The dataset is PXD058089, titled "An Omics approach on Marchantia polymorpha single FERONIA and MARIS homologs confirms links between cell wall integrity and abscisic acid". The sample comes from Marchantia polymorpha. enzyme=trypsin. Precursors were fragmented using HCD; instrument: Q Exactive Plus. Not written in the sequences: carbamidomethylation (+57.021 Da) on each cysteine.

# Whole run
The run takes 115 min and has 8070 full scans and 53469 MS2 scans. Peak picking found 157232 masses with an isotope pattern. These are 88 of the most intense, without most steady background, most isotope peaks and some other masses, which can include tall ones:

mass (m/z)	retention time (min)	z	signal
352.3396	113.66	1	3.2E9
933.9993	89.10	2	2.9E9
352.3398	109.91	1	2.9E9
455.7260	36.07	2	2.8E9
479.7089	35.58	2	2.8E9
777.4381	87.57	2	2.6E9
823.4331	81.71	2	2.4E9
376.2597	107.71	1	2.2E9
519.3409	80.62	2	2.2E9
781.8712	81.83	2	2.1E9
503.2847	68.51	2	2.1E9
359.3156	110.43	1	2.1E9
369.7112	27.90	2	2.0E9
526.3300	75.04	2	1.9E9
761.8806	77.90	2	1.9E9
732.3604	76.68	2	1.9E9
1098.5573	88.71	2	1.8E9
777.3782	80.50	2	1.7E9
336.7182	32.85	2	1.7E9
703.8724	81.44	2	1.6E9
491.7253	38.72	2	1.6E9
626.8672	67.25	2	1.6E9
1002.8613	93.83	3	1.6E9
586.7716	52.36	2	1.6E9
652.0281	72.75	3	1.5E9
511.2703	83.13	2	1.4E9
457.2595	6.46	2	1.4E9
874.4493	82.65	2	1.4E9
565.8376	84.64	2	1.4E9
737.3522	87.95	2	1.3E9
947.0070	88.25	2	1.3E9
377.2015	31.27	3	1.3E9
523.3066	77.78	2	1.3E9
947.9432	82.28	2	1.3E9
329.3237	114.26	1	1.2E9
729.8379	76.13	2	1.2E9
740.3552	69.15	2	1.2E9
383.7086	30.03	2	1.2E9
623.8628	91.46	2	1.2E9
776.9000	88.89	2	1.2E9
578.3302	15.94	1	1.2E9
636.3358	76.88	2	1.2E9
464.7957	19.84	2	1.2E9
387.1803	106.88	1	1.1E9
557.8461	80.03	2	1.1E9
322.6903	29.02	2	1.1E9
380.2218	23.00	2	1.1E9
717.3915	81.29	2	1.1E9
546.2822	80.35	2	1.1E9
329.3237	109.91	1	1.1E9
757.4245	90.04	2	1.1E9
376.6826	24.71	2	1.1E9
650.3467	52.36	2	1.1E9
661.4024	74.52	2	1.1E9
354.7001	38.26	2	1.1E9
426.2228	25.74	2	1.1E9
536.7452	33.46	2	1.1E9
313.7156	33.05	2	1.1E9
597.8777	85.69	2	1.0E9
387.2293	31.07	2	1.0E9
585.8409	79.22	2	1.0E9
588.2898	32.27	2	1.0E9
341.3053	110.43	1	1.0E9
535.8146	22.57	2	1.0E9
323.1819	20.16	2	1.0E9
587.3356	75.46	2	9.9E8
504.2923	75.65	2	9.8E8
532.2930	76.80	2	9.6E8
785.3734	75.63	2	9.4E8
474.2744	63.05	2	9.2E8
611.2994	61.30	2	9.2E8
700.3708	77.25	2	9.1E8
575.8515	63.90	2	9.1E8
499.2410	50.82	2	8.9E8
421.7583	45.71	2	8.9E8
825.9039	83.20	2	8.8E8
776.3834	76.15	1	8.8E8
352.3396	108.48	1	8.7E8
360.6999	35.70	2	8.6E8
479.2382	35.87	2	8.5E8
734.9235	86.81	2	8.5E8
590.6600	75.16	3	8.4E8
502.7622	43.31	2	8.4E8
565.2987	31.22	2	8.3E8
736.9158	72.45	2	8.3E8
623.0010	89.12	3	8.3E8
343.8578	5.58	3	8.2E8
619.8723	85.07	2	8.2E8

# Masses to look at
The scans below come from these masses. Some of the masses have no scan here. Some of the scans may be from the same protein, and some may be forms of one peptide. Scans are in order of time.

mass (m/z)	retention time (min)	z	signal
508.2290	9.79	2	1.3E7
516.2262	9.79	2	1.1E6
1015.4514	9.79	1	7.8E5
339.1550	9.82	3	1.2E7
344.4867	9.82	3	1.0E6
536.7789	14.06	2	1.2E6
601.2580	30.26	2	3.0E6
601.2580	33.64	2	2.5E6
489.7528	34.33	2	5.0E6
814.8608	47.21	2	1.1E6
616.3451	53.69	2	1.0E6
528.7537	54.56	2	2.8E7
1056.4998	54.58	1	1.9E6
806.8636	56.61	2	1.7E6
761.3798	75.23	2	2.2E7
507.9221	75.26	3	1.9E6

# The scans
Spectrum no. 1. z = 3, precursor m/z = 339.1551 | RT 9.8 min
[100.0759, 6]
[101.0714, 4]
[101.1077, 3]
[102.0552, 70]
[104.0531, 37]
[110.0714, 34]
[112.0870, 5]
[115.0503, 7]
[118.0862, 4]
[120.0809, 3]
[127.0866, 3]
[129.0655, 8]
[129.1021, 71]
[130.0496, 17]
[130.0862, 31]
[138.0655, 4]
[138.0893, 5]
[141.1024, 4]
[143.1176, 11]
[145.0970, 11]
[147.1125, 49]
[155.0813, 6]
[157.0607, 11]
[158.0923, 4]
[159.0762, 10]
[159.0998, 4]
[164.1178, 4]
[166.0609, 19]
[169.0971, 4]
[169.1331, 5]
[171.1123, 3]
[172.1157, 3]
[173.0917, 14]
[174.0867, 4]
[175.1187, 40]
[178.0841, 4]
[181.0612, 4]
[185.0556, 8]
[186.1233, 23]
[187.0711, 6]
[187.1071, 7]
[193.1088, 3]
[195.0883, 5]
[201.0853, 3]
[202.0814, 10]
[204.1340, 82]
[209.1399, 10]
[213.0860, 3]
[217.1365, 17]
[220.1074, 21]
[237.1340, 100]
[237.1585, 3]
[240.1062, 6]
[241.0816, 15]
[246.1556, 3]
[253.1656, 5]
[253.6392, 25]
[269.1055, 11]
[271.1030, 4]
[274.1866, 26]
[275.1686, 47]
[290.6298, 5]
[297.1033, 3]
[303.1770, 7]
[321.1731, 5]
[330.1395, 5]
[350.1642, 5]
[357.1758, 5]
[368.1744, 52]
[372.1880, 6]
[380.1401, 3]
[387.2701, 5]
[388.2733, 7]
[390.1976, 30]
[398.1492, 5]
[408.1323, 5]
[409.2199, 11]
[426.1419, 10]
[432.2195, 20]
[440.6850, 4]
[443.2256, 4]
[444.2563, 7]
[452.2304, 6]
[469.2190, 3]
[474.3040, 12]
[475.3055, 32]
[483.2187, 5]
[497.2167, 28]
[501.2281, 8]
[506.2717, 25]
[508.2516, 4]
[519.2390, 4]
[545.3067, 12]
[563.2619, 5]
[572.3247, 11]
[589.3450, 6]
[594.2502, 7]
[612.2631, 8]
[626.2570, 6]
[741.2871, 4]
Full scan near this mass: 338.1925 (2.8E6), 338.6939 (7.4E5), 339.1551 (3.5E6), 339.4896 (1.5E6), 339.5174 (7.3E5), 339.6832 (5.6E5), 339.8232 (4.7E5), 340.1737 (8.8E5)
Ion assignments: 147.11 [y1 +K] | 204.13 [y2 +G] | 275.17 [y3 +A] | 138.09 [y3^2] | 390.20 [y4 +D] | 519.24 [y5 +E] | 237.13 [b2 +VH] | 368.17 [b3 +M] | 497.22 [b4 +E] | 626.26 [b5 +E] | 741.29 [b6 +D] | 129.10 [y1-H2O] | 130.09 [y1-NH3] | 186.12 [y2-H2O] | 187.11 [y2-NH3] | 372.19 [y4-H2O] | 501.23 [y5-H2O] | 350.16 [b3-H2O] | 240.11 [b4-H2O^2] | 209.14 [a2] | 469.22 [a4] | 101.07 [internal-AG-CO] | 129.07 [internal-AG] | 159.08 [internal-DA-CO] | 187.07 [internal-DA] | 269.11 [internal-HM] | 380.14 [internal-HME-H2O] | 398.15 [internal-HME] | 101.11 [K immonium] | 102.06 [E immonium] | 104.05 [M immonium] | 110.07 [H immonium]
Suggested sequence: VHMEEDAGK [very strong]
Protein: Glutamyl-tRNA(Gln) amidotransferase subunit B, chloroplastic/mitochondrial (GATB, A0A176WMY5)

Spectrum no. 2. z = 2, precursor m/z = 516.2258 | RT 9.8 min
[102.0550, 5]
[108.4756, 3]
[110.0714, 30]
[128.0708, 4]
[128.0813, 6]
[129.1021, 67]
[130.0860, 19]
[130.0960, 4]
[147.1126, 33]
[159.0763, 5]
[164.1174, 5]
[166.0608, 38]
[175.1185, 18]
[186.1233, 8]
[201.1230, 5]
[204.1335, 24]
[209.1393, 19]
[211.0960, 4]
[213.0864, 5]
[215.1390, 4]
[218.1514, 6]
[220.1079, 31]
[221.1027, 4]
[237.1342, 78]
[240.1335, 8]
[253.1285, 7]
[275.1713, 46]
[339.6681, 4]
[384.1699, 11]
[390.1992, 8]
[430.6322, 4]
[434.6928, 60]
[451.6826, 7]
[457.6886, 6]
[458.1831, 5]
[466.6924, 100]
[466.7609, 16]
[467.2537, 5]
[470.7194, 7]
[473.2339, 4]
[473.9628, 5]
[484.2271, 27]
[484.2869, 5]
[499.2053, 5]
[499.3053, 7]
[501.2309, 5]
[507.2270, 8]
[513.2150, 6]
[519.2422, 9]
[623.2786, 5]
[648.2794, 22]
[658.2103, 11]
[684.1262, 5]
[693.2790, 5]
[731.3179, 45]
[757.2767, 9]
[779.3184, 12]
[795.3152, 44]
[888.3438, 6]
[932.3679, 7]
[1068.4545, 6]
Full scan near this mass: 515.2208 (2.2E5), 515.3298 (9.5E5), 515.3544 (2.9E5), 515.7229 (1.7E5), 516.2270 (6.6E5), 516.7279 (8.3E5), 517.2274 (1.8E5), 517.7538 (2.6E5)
Relative to scan 1, the neutral mass is about 15.99 Da heavier. Recurring here: that scan's b2, y1, y2, y3, y4 and y5. Shifted by that mass: that scan's b3 to 384.17, b4 to 513.22, b6 to 757.28.
Ion assignments: 147.11 [y1 +K] | 204.13 [y2 +G] | 275.17 [y3 +A] | 390.20 [y4 +D] | 519.24 [y5 +E] | 648.28 [y6 +E] | 795.32 [y7 +M[+15.9949]] | 932.37 [y8 +H] | 466.69 [y8^2] | 237.13 [b2 +VH] | 384.17 [b3 +M[+15.9949]] | 513.22 [b4 +E] | 757.28 [b6 +ED] | 129.10 [y1-H2O] | 130.09 [y1-NH3] | 186.12 [y2-H2O] | 501.23 [y5-H2O] | 731.32 [y7-CH4SO] | 434.69 [y8-CH4SO^2] | 457.69 [y8-H2O^2] | 458.18 [y8-NH3^2] | 693.28 [b6-CH4SO] | 209.14 [a2] | 484.23 [parent-CH4SO^2] | 507.23 [parent-H2O^2] | 102.06 [E immonium] | 110.07 [H immonium]
Suggested sequence: VHM[+15.9949]EEDAGK [very strong]
Protein: Glutamyl-tRNA(Gln) amidotransferase subunit B, chloroplastic/mitochondrial (GATB, A0A176WMY5)

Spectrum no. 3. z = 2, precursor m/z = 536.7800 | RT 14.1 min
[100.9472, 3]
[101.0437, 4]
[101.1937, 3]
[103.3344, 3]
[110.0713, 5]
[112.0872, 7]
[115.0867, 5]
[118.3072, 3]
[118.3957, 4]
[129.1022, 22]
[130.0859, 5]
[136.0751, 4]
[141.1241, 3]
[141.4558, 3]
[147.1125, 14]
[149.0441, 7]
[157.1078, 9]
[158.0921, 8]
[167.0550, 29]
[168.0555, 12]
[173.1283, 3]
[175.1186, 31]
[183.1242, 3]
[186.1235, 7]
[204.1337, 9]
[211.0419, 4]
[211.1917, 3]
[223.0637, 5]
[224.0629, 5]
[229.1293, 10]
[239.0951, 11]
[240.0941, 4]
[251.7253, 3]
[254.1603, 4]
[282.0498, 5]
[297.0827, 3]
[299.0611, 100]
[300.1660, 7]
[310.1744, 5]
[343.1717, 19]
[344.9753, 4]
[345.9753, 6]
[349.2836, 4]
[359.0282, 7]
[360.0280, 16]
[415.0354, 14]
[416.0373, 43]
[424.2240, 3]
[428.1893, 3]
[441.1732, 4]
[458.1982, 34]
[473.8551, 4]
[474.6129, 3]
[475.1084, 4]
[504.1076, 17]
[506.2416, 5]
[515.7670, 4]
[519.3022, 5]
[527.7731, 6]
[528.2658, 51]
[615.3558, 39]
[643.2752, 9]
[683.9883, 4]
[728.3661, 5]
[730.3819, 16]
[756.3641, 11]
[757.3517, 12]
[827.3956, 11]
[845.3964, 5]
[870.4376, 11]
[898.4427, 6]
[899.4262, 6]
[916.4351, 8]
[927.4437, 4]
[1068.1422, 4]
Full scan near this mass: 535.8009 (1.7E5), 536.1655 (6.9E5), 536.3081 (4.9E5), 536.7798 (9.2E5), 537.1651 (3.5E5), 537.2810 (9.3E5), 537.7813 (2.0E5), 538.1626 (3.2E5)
Ion assignments: 175.12 [y1 +R] | 615.36 [y7] | 730.38 [y8 +D] | 845.40 [y9 +D] | 916.44 [y10 +A] | 343.17 [b3 +RAD] | 458.20 [b4 +D] | 643.28 [b7 +AGG] | 756.36 [b8 +I] | 827.40 [b9 +A] | 898.44 [b10 +A] | 157.11 [y1-H2O] | 158.09 [y1-NH3] | 229.13 [y2-NH3] | 300.17 [y3-NH3] | 899.43 [y10-NH3] | 441.17 [b4-NH3] | 728.37 [a8] | 870.44 [a10] | 527.77 [parent-H2O^2] | 528.27 [parent-NH3^2] | 112.09 [R-NH3 immonium]
Suggested sequence: RADDAGGIAAR [very strong]
Protein: Peptidase M16 C-terminal domain-containing protein (Mp_7g09700, A0AAF6BXV2)

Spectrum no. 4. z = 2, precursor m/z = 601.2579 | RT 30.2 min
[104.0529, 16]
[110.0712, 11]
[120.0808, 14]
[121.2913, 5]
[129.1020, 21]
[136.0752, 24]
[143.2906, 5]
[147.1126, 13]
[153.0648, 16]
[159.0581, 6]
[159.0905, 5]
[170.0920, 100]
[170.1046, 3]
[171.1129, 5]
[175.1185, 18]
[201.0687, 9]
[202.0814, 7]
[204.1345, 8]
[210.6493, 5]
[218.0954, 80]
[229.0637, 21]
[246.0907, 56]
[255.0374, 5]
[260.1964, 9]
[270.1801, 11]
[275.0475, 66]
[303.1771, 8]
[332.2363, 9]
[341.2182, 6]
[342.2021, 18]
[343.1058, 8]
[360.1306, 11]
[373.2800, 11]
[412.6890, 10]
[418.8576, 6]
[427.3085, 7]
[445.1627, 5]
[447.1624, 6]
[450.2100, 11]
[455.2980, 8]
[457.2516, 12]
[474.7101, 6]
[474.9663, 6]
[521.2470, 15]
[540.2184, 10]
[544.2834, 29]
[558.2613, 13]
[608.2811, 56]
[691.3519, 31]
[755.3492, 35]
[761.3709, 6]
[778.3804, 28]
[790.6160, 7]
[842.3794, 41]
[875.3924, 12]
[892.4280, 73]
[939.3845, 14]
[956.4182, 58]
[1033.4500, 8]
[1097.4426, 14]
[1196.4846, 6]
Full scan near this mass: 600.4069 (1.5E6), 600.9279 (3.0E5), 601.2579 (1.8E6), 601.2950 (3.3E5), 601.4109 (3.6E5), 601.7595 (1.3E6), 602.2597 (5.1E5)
Ion assignments: 175.12 [y1 +R] | 303.18 [y2 +Q] | 450.21 [y3 +M[+15.9949]] | 521.25 [y4 +A] | 608.28 [y5 +S] | 755.35 [y6 +F] | 842.38 [y7 +S] | 956.42 [y8 +N] | 246.09 [b2 +NM] | 360.13 [b3 +N] | 447.16 [b4 +S] | 457.25 [y4-CH4SO] | 544.28 [y5-CH4SO] | 691.35 [y6-CH4SO] | 778.38 [y7-CH4SO] | 412.69 [y7-H2O^2] | 892.43 [y8-CH4SO] | 939.38 [y8-NH3] | 229.06 [b2-NH3] | 343.11 [b3-NH3] | 218.10 [a2] | 202.08 [internal-NS] | 104.05 [M immonium] | 120.08 [F immonium]
Suggested sequence: NMNSFSAM[+15.9949]QR [very strong]
Protein: Glutamyl-tRNA(Gln) amidotransferase subunit B, chloroplastic/mitochondrial (GATB, A0A176WMY5)

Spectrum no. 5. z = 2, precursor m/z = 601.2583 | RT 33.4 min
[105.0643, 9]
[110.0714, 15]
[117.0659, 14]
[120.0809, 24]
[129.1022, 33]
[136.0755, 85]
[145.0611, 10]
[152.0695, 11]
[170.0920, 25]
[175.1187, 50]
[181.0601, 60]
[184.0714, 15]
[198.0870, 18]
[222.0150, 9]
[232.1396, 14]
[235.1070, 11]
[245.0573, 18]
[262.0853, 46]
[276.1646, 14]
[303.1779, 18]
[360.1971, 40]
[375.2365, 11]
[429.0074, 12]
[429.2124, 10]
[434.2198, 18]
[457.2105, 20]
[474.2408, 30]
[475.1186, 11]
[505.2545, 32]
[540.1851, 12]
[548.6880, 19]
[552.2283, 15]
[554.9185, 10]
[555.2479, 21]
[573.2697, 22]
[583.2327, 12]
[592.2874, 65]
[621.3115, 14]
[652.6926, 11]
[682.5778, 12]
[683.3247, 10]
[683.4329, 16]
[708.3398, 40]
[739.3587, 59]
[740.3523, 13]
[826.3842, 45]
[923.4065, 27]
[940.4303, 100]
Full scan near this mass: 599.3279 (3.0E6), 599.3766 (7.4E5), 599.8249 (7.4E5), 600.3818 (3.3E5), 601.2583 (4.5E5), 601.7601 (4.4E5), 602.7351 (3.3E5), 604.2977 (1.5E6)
Ion assignments: 175.12 [y1 +R] | 303.18 [y2 +Q] | 434.22 [y3 +M] | 505.25 [y4 +A] | 592.29 [y5 +S] | 739.36 [y6 +F] | 826.38 [y7 +S] | 940.43 [y8 +N] | 262.09 [b2 +NM[+15.9949]] | 923.41 [y8-NH3] | 198.09 [b2-CH4SO] | 245.06 [b2-NH3] | 235.11 [internal-SF] | 120.08 [F immonium]
Suggested sequence: NM[+15.9949]NSFSAMQR [very strong]
Protein: Glutamyl-tRNA(Gln) amidotransferase subunit B, chloroplastic/mitochondrial (GATB, A0A176WMY5)

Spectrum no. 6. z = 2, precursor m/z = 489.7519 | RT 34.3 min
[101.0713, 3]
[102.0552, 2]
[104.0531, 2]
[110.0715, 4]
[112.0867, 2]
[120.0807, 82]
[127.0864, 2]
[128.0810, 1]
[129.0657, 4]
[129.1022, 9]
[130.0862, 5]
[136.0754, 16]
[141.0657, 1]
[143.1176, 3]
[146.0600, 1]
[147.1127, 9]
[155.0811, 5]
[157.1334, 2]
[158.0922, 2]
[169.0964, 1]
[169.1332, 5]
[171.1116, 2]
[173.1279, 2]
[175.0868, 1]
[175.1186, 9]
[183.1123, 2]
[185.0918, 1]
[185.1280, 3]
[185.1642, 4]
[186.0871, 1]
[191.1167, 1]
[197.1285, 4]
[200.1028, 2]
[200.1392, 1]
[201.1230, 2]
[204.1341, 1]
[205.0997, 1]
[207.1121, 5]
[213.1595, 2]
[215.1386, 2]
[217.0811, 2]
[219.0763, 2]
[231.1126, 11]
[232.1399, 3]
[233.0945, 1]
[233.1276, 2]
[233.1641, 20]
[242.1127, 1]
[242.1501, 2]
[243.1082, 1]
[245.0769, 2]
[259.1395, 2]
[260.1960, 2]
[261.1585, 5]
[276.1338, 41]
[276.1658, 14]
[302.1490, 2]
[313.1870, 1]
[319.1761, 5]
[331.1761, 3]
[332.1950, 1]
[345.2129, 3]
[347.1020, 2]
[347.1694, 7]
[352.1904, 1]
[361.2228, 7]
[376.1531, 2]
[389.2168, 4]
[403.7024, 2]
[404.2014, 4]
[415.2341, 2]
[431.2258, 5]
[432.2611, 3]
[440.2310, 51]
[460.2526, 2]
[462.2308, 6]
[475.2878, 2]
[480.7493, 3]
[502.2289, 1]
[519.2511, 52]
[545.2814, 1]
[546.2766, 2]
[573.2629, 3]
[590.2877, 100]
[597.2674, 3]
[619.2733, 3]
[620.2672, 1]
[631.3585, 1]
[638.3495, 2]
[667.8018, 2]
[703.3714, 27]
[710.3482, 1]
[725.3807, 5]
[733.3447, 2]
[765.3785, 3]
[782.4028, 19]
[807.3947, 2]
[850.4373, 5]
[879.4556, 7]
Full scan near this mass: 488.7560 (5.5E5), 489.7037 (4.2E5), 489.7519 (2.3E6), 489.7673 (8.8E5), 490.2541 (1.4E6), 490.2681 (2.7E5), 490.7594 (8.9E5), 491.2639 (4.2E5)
Ion assignments: 175.12 [y1 +R] | 276.17 [y2 +T] | 462.23 [y4 +GE] | 519.25 [y5 +G] | 590.29 [y6 +A] | 703.37 [y7 +I] | 352.19 [y7^2] | 850.44 [y8 +F] | 129.07 [b2 +GA] | 276.13 [b3 +F] | 389.22 [b4 +I] | 460.25 [b5 +A] | 158.09 [y1-NH3] | 259.14 [y2-NH3] | 502.23 [y5-NH3] | 573.26 [y6-NH3] | 101.07 [a2] | 361.22 [a4] | 432.26 [a5] | 480.75 [parent-H2O^2] | 157.13 [internal-IA-CO] | 185.13 [internal-IA] | 186.09 [internal-AGG] | 233.16 [internal-FI-CO] | 242.15 [internal-IAG] | 261.16 [internal-FI] | 332.20 [internal-AFI] | 102.06 [E immonium] | 112.09 [R-NH3 immonium] | 120.08 [F immonium]
Suggested sequence: GAFIAGGETR [very strong]
Protein: Peptidase M16 C-terminal domain-containing protein (Mp_7g09700, A0AAF6BXV2)
Probable second peptide in the scan: VPGSYSQLK (2+, m/z 489.77): 147.11 [y1] | 197.13 [b2] | 260.20 [y2] | 475.29 [y4] | 638.35 [y5] | 725.38 [y6] | 782.40 [y7] | 879.46 [y8]

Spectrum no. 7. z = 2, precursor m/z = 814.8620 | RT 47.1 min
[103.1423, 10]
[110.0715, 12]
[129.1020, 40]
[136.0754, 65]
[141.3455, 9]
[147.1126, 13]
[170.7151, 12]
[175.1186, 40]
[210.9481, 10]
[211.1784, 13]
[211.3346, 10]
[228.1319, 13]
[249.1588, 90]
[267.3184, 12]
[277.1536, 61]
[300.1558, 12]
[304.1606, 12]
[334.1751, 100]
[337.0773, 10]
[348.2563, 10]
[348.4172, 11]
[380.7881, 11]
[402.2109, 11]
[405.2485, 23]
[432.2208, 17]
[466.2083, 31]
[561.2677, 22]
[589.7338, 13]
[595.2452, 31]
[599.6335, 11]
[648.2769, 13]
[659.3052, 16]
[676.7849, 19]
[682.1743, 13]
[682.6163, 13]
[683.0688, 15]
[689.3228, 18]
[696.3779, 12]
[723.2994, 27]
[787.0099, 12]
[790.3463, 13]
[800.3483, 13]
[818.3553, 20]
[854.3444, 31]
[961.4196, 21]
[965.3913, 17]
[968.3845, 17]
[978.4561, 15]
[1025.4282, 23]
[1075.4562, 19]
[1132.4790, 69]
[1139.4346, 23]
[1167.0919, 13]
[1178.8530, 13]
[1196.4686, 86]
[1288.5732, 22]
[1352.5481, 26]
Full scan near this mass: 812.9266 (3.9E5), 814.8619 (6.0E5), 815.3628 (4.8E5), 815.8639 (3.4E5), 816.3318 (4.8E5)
Ion assignments: 175.12 [y1 +R] | 466.21 [y4 +GSM[+15.9949]] | 595.25 [y5 +E] | 723.30 [y6 +Q] | 854.34 [y7 +M] | 968.38 [y8 +N] | 1025.43 [y9 +G] | 1139.43 [y10 +N] | 1196.47 [y11 +G] | 648.28 [y12^2 +V] | 1352.55 [y13 +G] | 676.78 [y13^2] | 277.15 [b2 +YL] | 334.18 [b3 +G] | 659.31 [y6-CH4SO] | 790.35 [y7-CH4SO] | 1075.46 [y10-CH4SO] | 1132.48 [y11-CH4SO] | 589.73 [y11-H2O^2] | 249.16 [a2] | 136.08 [Y immonium]
Suggested sequence: YLGVGNGNMQEGSM[+15.9949]R [very strong]
Protein: Glutamyl-tRNA(Gln) amidotransferase subunit B, chloroplastic/mitochondrial (GATB, A0A176WMY5)

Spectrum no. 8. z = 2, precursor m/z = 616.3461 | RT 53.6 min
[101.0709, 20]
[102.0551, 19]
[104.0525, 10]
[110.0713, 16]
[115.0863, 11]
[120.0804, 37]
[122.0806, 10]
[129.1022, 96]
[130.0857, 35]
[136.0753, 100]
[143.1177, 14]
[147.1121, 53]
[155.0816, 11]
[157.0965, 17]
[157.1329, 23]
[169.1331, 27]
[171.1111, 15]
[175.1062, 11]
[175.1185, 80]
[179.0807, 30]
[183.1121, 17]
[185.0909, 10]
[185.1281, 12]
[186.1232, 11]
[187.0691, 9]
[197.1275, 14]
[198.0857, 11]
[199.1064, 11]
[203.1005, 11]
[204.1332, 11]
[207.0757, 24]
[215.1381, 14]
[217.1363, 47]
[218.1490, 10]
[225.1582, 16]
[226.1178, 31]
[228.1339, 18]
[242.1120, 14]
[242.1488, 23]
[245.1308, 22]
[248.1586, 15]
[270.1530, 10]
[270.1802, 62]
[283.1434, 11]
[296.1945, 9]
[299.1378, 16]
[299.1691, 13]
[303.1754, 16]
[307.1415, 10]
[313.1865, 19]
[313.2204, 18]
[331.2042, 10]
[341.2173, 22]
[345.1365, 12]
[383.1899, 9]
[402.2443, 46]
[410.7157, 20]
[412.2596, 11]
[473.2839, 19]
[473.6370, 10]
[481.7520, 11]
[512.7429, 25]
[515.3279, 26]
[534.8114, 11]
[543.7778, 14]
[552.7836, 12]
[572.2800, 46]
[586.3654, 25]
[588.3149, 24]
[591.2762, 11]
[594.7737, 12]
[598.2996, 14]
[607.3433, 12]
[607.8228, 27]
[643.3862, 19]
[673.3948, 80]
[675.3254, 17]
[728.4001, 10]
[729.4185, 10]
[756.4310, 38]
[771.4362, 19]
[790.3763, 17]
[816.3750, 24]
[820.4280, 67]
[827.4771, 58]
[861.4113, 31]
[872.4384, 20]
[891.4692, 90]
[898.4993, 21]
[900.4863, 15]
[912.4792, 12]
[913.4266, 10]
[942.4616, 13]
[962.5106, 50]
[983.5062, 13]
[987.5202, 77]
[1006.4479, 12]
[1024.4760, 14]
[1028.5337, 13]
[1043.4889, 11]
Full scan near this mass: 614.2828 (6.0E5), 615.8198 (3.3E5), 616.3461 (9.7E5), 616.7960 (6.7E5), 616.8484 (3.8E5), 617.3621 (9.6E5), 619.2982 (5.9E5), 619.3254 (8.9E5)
Ion assignments: 175.12 [y1 +R] | 303.18 [y2 +Q] | 402.24 [y3 +V] | 515.33 [y4 +I] | 586.37 [y5 +A] | 673.39 [y6 +S] | 820.43 [y7 +M[+15.9949]] | 410.72 [y7^2] | 891.47 [y8 +A] | 962.51 [y9 +A] | 481.75 [y9^2] | 157.10 [b2 +VG] | 270.18 [b3 +L] | 341.22 [b4 +A] | 756.43 [y7-CH4SO] | 129.10 [a2] | 313.22 [a4] | 607.34 [parent-H2O^2] | 607.82 [parent-NH3^2] | 242.15 [internal-GLA] | 313.19 [internal-GLAA] | 101.07 [Q immonium] | 104.05 [M immonium]
Suggested sequence: VGLAAM[+15.9949]SAIVQR [very strong]
Protein: Peptidase M16 C-terminal domain-containing protein (Mp_7g09700, A0AAF6BXV2)

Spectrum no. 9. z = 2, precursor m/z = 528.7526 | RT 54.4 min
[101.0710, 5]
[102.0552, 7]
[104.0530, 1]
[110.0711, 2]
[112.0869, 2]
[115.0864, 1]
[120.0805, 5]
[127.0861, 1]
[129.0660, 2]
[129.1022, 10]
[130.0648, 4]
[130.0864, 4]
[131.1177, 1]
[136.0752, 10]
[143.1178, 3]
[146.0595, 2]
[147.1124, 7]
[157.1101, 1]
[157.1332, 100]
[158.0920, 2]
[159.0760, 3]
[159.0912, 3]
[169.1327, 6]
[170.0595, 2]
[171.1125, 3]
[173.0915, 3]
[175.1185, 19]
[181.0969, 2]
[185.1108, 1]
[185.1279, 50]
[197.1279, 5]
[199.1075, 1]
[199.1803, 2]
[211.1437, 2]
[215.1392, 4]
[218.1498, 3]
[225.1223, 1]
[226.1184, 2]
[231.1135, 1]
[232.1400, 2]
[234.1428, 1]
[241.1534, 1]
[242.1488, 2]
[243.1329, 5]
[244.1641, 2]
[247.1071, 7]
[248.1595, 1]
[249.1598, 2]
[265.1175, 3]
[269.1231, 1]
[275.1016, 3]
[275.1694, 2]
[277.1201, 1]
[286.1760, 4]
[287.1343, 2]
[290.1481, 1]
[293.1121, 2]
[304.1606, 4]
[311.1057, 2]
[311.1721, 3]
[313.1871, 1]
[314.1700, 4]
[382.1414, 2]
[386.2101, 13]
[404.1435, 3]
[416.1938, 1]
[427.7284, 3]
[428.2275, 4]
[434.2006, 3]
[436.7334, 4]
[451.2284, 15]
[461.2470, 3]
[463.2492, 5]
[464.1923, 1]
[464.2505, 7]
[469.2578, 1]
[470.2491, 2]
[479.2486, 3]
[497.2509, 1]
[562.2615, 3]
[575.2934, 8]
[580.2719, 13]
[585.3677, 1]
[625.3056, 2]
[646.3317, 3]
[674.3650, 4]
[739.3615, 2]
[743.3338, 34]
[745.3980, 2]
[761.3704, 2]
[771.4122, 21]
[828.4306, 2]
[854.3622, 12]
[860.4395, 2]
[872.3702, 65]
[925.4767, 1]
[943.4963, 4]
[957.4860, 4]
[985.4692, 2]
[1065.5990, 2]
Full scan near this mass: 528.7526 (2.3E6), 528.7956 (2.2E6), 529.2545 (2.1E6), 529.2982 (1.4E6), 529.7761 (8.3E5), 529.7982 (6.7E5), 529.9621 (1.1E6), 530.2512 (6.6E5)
Ion assignments: 175.12 [y1 +R] | 304.16 [y2 +E] | 451.23 [y3 +F] | 580.27 [y4 +E] | 743.33 [y5 +Y] | 872.37 [y6 +E] | 185.13 [b2 +AI] | 314.17 [b3 +E] | 158.09 [y1-NH3] | 287.13 [y2-NH3] | 434.20 [y3-NH3] | 562.26 [y4-H2O] | 854.36 [y6-H2O] | 157.13 [a2] | 286.18 [a3] | 215.14 [internal-IE-CO] | 225.12 [internal-IE-H2O] | 243.13 [internal-IE] | 265.12 [internal-EY-CO] | 275.10 [internal-EY-H2O] | 277.12 [internal-EF] | 293.11 [internal-EY] | 102.06 [E immonium] | 112.09 [R-NH3 immonium] | 120.08 [F immonium] | 136.08 [Y immonium]
Suggested sequence: AIEYEFER [very strong]
Protein: Glutamyl-tRNA(Gln) amidotransferase subunit B, chloroplastic/mitochondrial (GATB, A0A176WMY5)
Probable second peptide in the scan: IATPVNWQK (2+, m/z 528.80): 147.11 [y1] | 275.17 [y2] | 461.25 [y3] | 575.29 [y4] | 674.37 [y5] | 771.41 [y6] | 943.50 [y8]

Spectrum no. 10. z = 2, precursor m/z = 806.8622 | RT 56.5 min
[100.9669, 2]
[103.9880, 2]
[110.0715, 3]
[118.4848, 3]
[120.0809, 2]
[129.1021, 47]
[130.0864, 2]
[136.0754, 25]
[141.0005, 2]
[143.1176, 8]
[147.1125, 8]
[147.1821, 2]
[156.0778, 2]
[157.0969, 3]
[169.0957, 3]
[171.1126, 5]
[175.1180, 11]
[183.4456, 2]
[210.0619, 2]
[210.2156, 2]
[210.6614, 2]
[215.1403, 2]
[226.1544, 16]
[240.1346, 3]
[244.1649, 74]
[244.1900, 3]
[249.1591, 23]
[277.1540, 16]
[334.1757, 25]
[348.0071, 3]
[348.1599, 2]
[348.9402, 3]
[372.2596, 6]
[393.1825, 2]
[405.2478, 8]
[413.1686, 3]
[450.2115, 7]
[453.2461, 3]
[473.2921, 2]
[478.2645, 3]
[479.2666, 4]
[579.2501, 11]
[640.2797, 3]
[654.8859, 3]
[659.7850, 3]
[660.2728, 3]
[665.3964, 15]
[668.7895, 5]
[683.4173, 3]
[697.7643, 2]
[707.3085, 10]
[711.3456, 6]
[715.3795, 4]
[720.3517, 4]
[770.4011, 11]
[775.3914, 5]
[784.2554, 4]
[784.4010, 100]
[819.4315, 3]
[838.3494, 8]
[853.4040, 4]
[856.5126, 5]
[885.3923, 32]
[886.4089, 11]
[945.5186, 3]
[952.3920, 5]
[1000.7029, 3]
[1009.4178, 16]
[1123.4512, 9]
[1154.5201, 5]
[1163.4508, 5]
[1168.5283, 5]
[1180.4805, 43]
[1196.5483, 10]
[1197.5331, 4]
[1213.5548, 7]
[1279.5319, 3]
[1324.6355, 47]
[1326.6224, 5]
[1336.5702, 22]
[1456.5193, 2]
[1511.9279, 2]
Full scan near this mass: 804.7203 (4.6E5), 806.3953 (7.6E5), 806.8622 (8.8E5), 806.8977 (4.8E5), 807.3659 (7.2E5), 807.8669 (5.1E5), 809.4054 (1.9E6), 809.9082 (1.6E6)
Against scan 7, this peptide measures about 16.00 Da lighter. Recurring here: that scan's b2, b3 and y1. Moved by the same mass: scan 7's y4 to 450.21, y5 to 579.25, y6 to 707.31, y7 to 838.35, y8 to 952.39.
Ion assignments: 175.12 [y1 +R] | 450.21 [y4 +GSM] | 579.25 [y5 +E] | 707.31 [y6 +Q] | 838.35 [y7 +M] | 952.39 [y8 +N] | 1009.42 [y9 +G] | 1123.45 [y10 +N] | 1180.48 [y11 +G] | 1279.53 [y12 +V] | 640.28 [y12^2] | 1336.57 [y13 +G] | 668.79 [y13^2] | 277.15 [b2 +YL] | 334.18 [b3 +G] | 1163.45 [y11-NH3] | 659.79 [y13-H2O^2] | 660.27 [y13-NH3^2] | 249.16 [a2] | 136.08 [Y immonium]
Suggested sequence: YLGVGNGNMQEGSMR [very strong]
Protein: Glutamyl-tRNA(Gln) amidotransferase subunit B, chloroplastic/mitochondrial (GATB, A0A176WMY5)

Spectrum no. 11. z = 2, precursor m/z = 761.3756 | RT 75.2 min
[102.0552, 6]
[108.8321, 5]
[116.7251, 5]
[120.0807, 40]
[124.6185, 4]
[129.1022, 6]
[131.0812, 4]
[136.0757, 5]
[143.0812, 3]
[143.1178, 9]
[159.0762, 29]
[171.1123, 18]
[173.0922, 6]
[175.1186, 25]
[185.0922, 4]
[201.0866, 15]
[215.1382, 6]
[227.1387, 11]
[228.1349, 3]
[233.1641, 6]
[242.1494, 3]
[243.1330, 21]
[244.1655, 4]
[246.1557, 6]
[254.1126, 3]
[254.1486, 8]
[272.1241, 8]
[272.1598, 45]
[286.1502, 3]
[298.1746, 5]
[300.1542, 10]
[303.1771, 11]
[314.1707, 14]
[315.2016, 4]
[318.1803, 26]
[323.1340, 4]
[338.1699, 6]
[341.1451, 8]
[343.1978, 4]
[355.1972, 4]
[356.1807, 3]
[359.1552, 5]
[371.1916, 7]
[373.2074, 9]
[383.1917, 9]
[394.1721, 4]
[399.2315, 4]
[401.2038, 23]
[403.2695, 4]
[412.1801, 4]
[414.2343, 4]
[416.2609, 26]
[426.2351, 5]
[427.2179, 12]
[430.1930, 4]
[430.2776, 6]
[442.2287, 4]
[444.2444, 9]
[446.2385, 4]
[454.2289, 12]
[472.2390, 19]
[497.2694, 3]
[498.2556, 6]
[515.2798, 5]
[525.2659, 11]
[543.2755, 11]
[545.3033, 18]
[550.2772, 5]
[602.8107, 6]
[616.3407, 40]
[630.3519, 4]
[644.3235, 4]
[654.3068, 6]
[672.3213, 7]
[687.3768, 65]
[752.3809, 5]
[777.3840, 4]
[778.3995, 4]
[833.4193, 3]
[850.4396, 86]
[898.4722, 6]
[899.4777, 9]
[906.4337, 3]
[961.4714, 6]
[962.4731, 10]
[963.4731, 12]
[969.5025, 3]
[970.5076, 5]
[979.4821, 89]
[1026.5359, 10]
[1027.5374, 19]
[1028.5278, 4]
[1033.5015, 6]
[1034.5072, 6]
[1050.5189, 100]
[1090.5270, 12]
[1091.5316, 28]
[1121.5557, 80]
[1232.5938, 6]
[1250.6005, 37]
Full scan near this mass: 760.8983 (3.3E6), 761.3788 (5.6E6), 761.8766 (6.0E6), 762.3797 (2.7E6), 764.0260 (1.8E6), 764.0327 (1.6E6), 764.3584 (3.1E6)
Ion assignments: 175.12 [y1 +R] | 303.18 [y2 +Q] | 416.26 [y3 +L] | 545.30 [y4 +E] | 616.34 [y5 +A] | 687.38 [y6 +A] | 850.44 [y7 +Y] | 979.48 [y8 +E] | 1050.52 [y9 +A] | 1121.56 [y10 +A] | 1250.60 [y11 +E] | 159.08 [b2 +TG] | 272.16 [b3 +L] | 401.20 [b4 +E] | 472.24 [b5 +A] | 543.28 [b6 +A] | 672.32 [b7 +E] | 286.15 [y2-NH3] | 399.23 [y3-NH3] | 833.42 [y7-NH3] | 961.47 [y8-H2O] | 1033.50 [y9-NH3] | 1232.59 [y11-H2O] | 254.15 [b3-H2O] | 383.19 [b4-H2O] | 454.23 [b5-H2O] | 525.27 [b6-H2O] | 654.31 [b7-H2O] | 131.08 [a2] | 244.17 [a3] | 373.21 [a4] | 444.24 [a5] | 515.28 [a6] | 644.32 [a7] | 752.38 [parent-H2O^2] | 143.08 [internal-AA] | 143.12 [internal-GL-CO] | 171.11 [internal-GL] | 173.09 [internal-EA-CO] | 201.09 [internal-EA] | 215.14 [internal-LE-CO] | 242.15 [internal-LQ] | 243.13 [internal-LE] | 254.11 [internal-EAA-H2O] | 272.12 [internal-EAA] | 300.15 [internal-GLE] | 314.17 [internal-LEA] | 371.19 [internal-ELQ] | 442.23 [internal-AELQ] | 102.06 [E immonium] | 136.08 [Y immonium] | 1034.51 [y9-NH3+i]
Suggested sequence: TGLEAAEYAAELQR [strong]
Protein: Glutamyl-tRNA(Gln) amidotransferase subunit B, chloroplastic/mitochondrial (GATB, A0A176WMY5)

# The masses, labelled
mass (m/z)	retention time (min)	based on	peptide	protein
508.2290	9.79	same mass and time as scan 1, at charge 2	VHMEEDAGK	GATB
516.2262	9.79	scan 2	VHM[+15.9949]EEDAGK	GATB
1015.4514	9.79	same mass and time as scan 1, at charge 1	VHMEEDAGK	GATB
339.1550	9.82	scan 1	VHMEEDAGK	GATB
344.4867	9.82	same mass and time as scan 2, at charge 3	VHM[+15.9949]EEDAGK	GATB
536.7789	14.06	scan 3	RADDAGGIAAR	Peptidase M16 C-terminal domain-containing protein (A0AAF6BXV2)
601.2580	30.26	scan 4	NMNSFSAM[+15.9949]QR	GATB
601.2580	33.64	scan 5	NM[+15.9949]NSFSAMQR	GATB
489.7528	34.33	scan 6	GAFIAGGETR	Peptidase M16 C-terminal domain-containing protein (A0AAF6BXV2)
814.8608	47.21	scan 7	YLGVGNGNMQEGSM[+15.9949]R	GATB
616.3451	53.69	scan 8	VGLAAM[+15.9949]SAIVQR	Peptidase M16 C-terminal domain-containing protein (A0AAF6BXV2)
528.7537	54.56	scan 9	AIEYEFER	GATB
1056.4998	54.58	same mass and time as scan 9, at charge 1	AIEYEFER	GATB
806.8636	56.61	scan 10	YLGVGNGNMQEGSMR	GATB
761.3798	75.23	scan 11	TGLEAAEYAAELQR	GATB
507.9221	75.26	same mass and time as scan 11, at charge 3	TGLEAAEYAAELQR	GATB

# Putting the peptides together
- Scans 1, 2, 4, 5, 7, 9, 10 and 11: 5 peptides of Glutamyl-tRNA(Gln) amidotransferase subunit B, chloroplastic/mitochondrial (GATB, A0A176WMY5). These scans cover residues 225-233, 270-283, 287-301 and 324-341 of its 586 residues.
- Scans 3, 6 and 8: 3 peptides of Peptidase M16 C-terminal domain-containing protein (Mp_7g09700, A0AAF6BXV2). These scans cover residues 309-320, 398-408 and 574-583 of its 715 residues.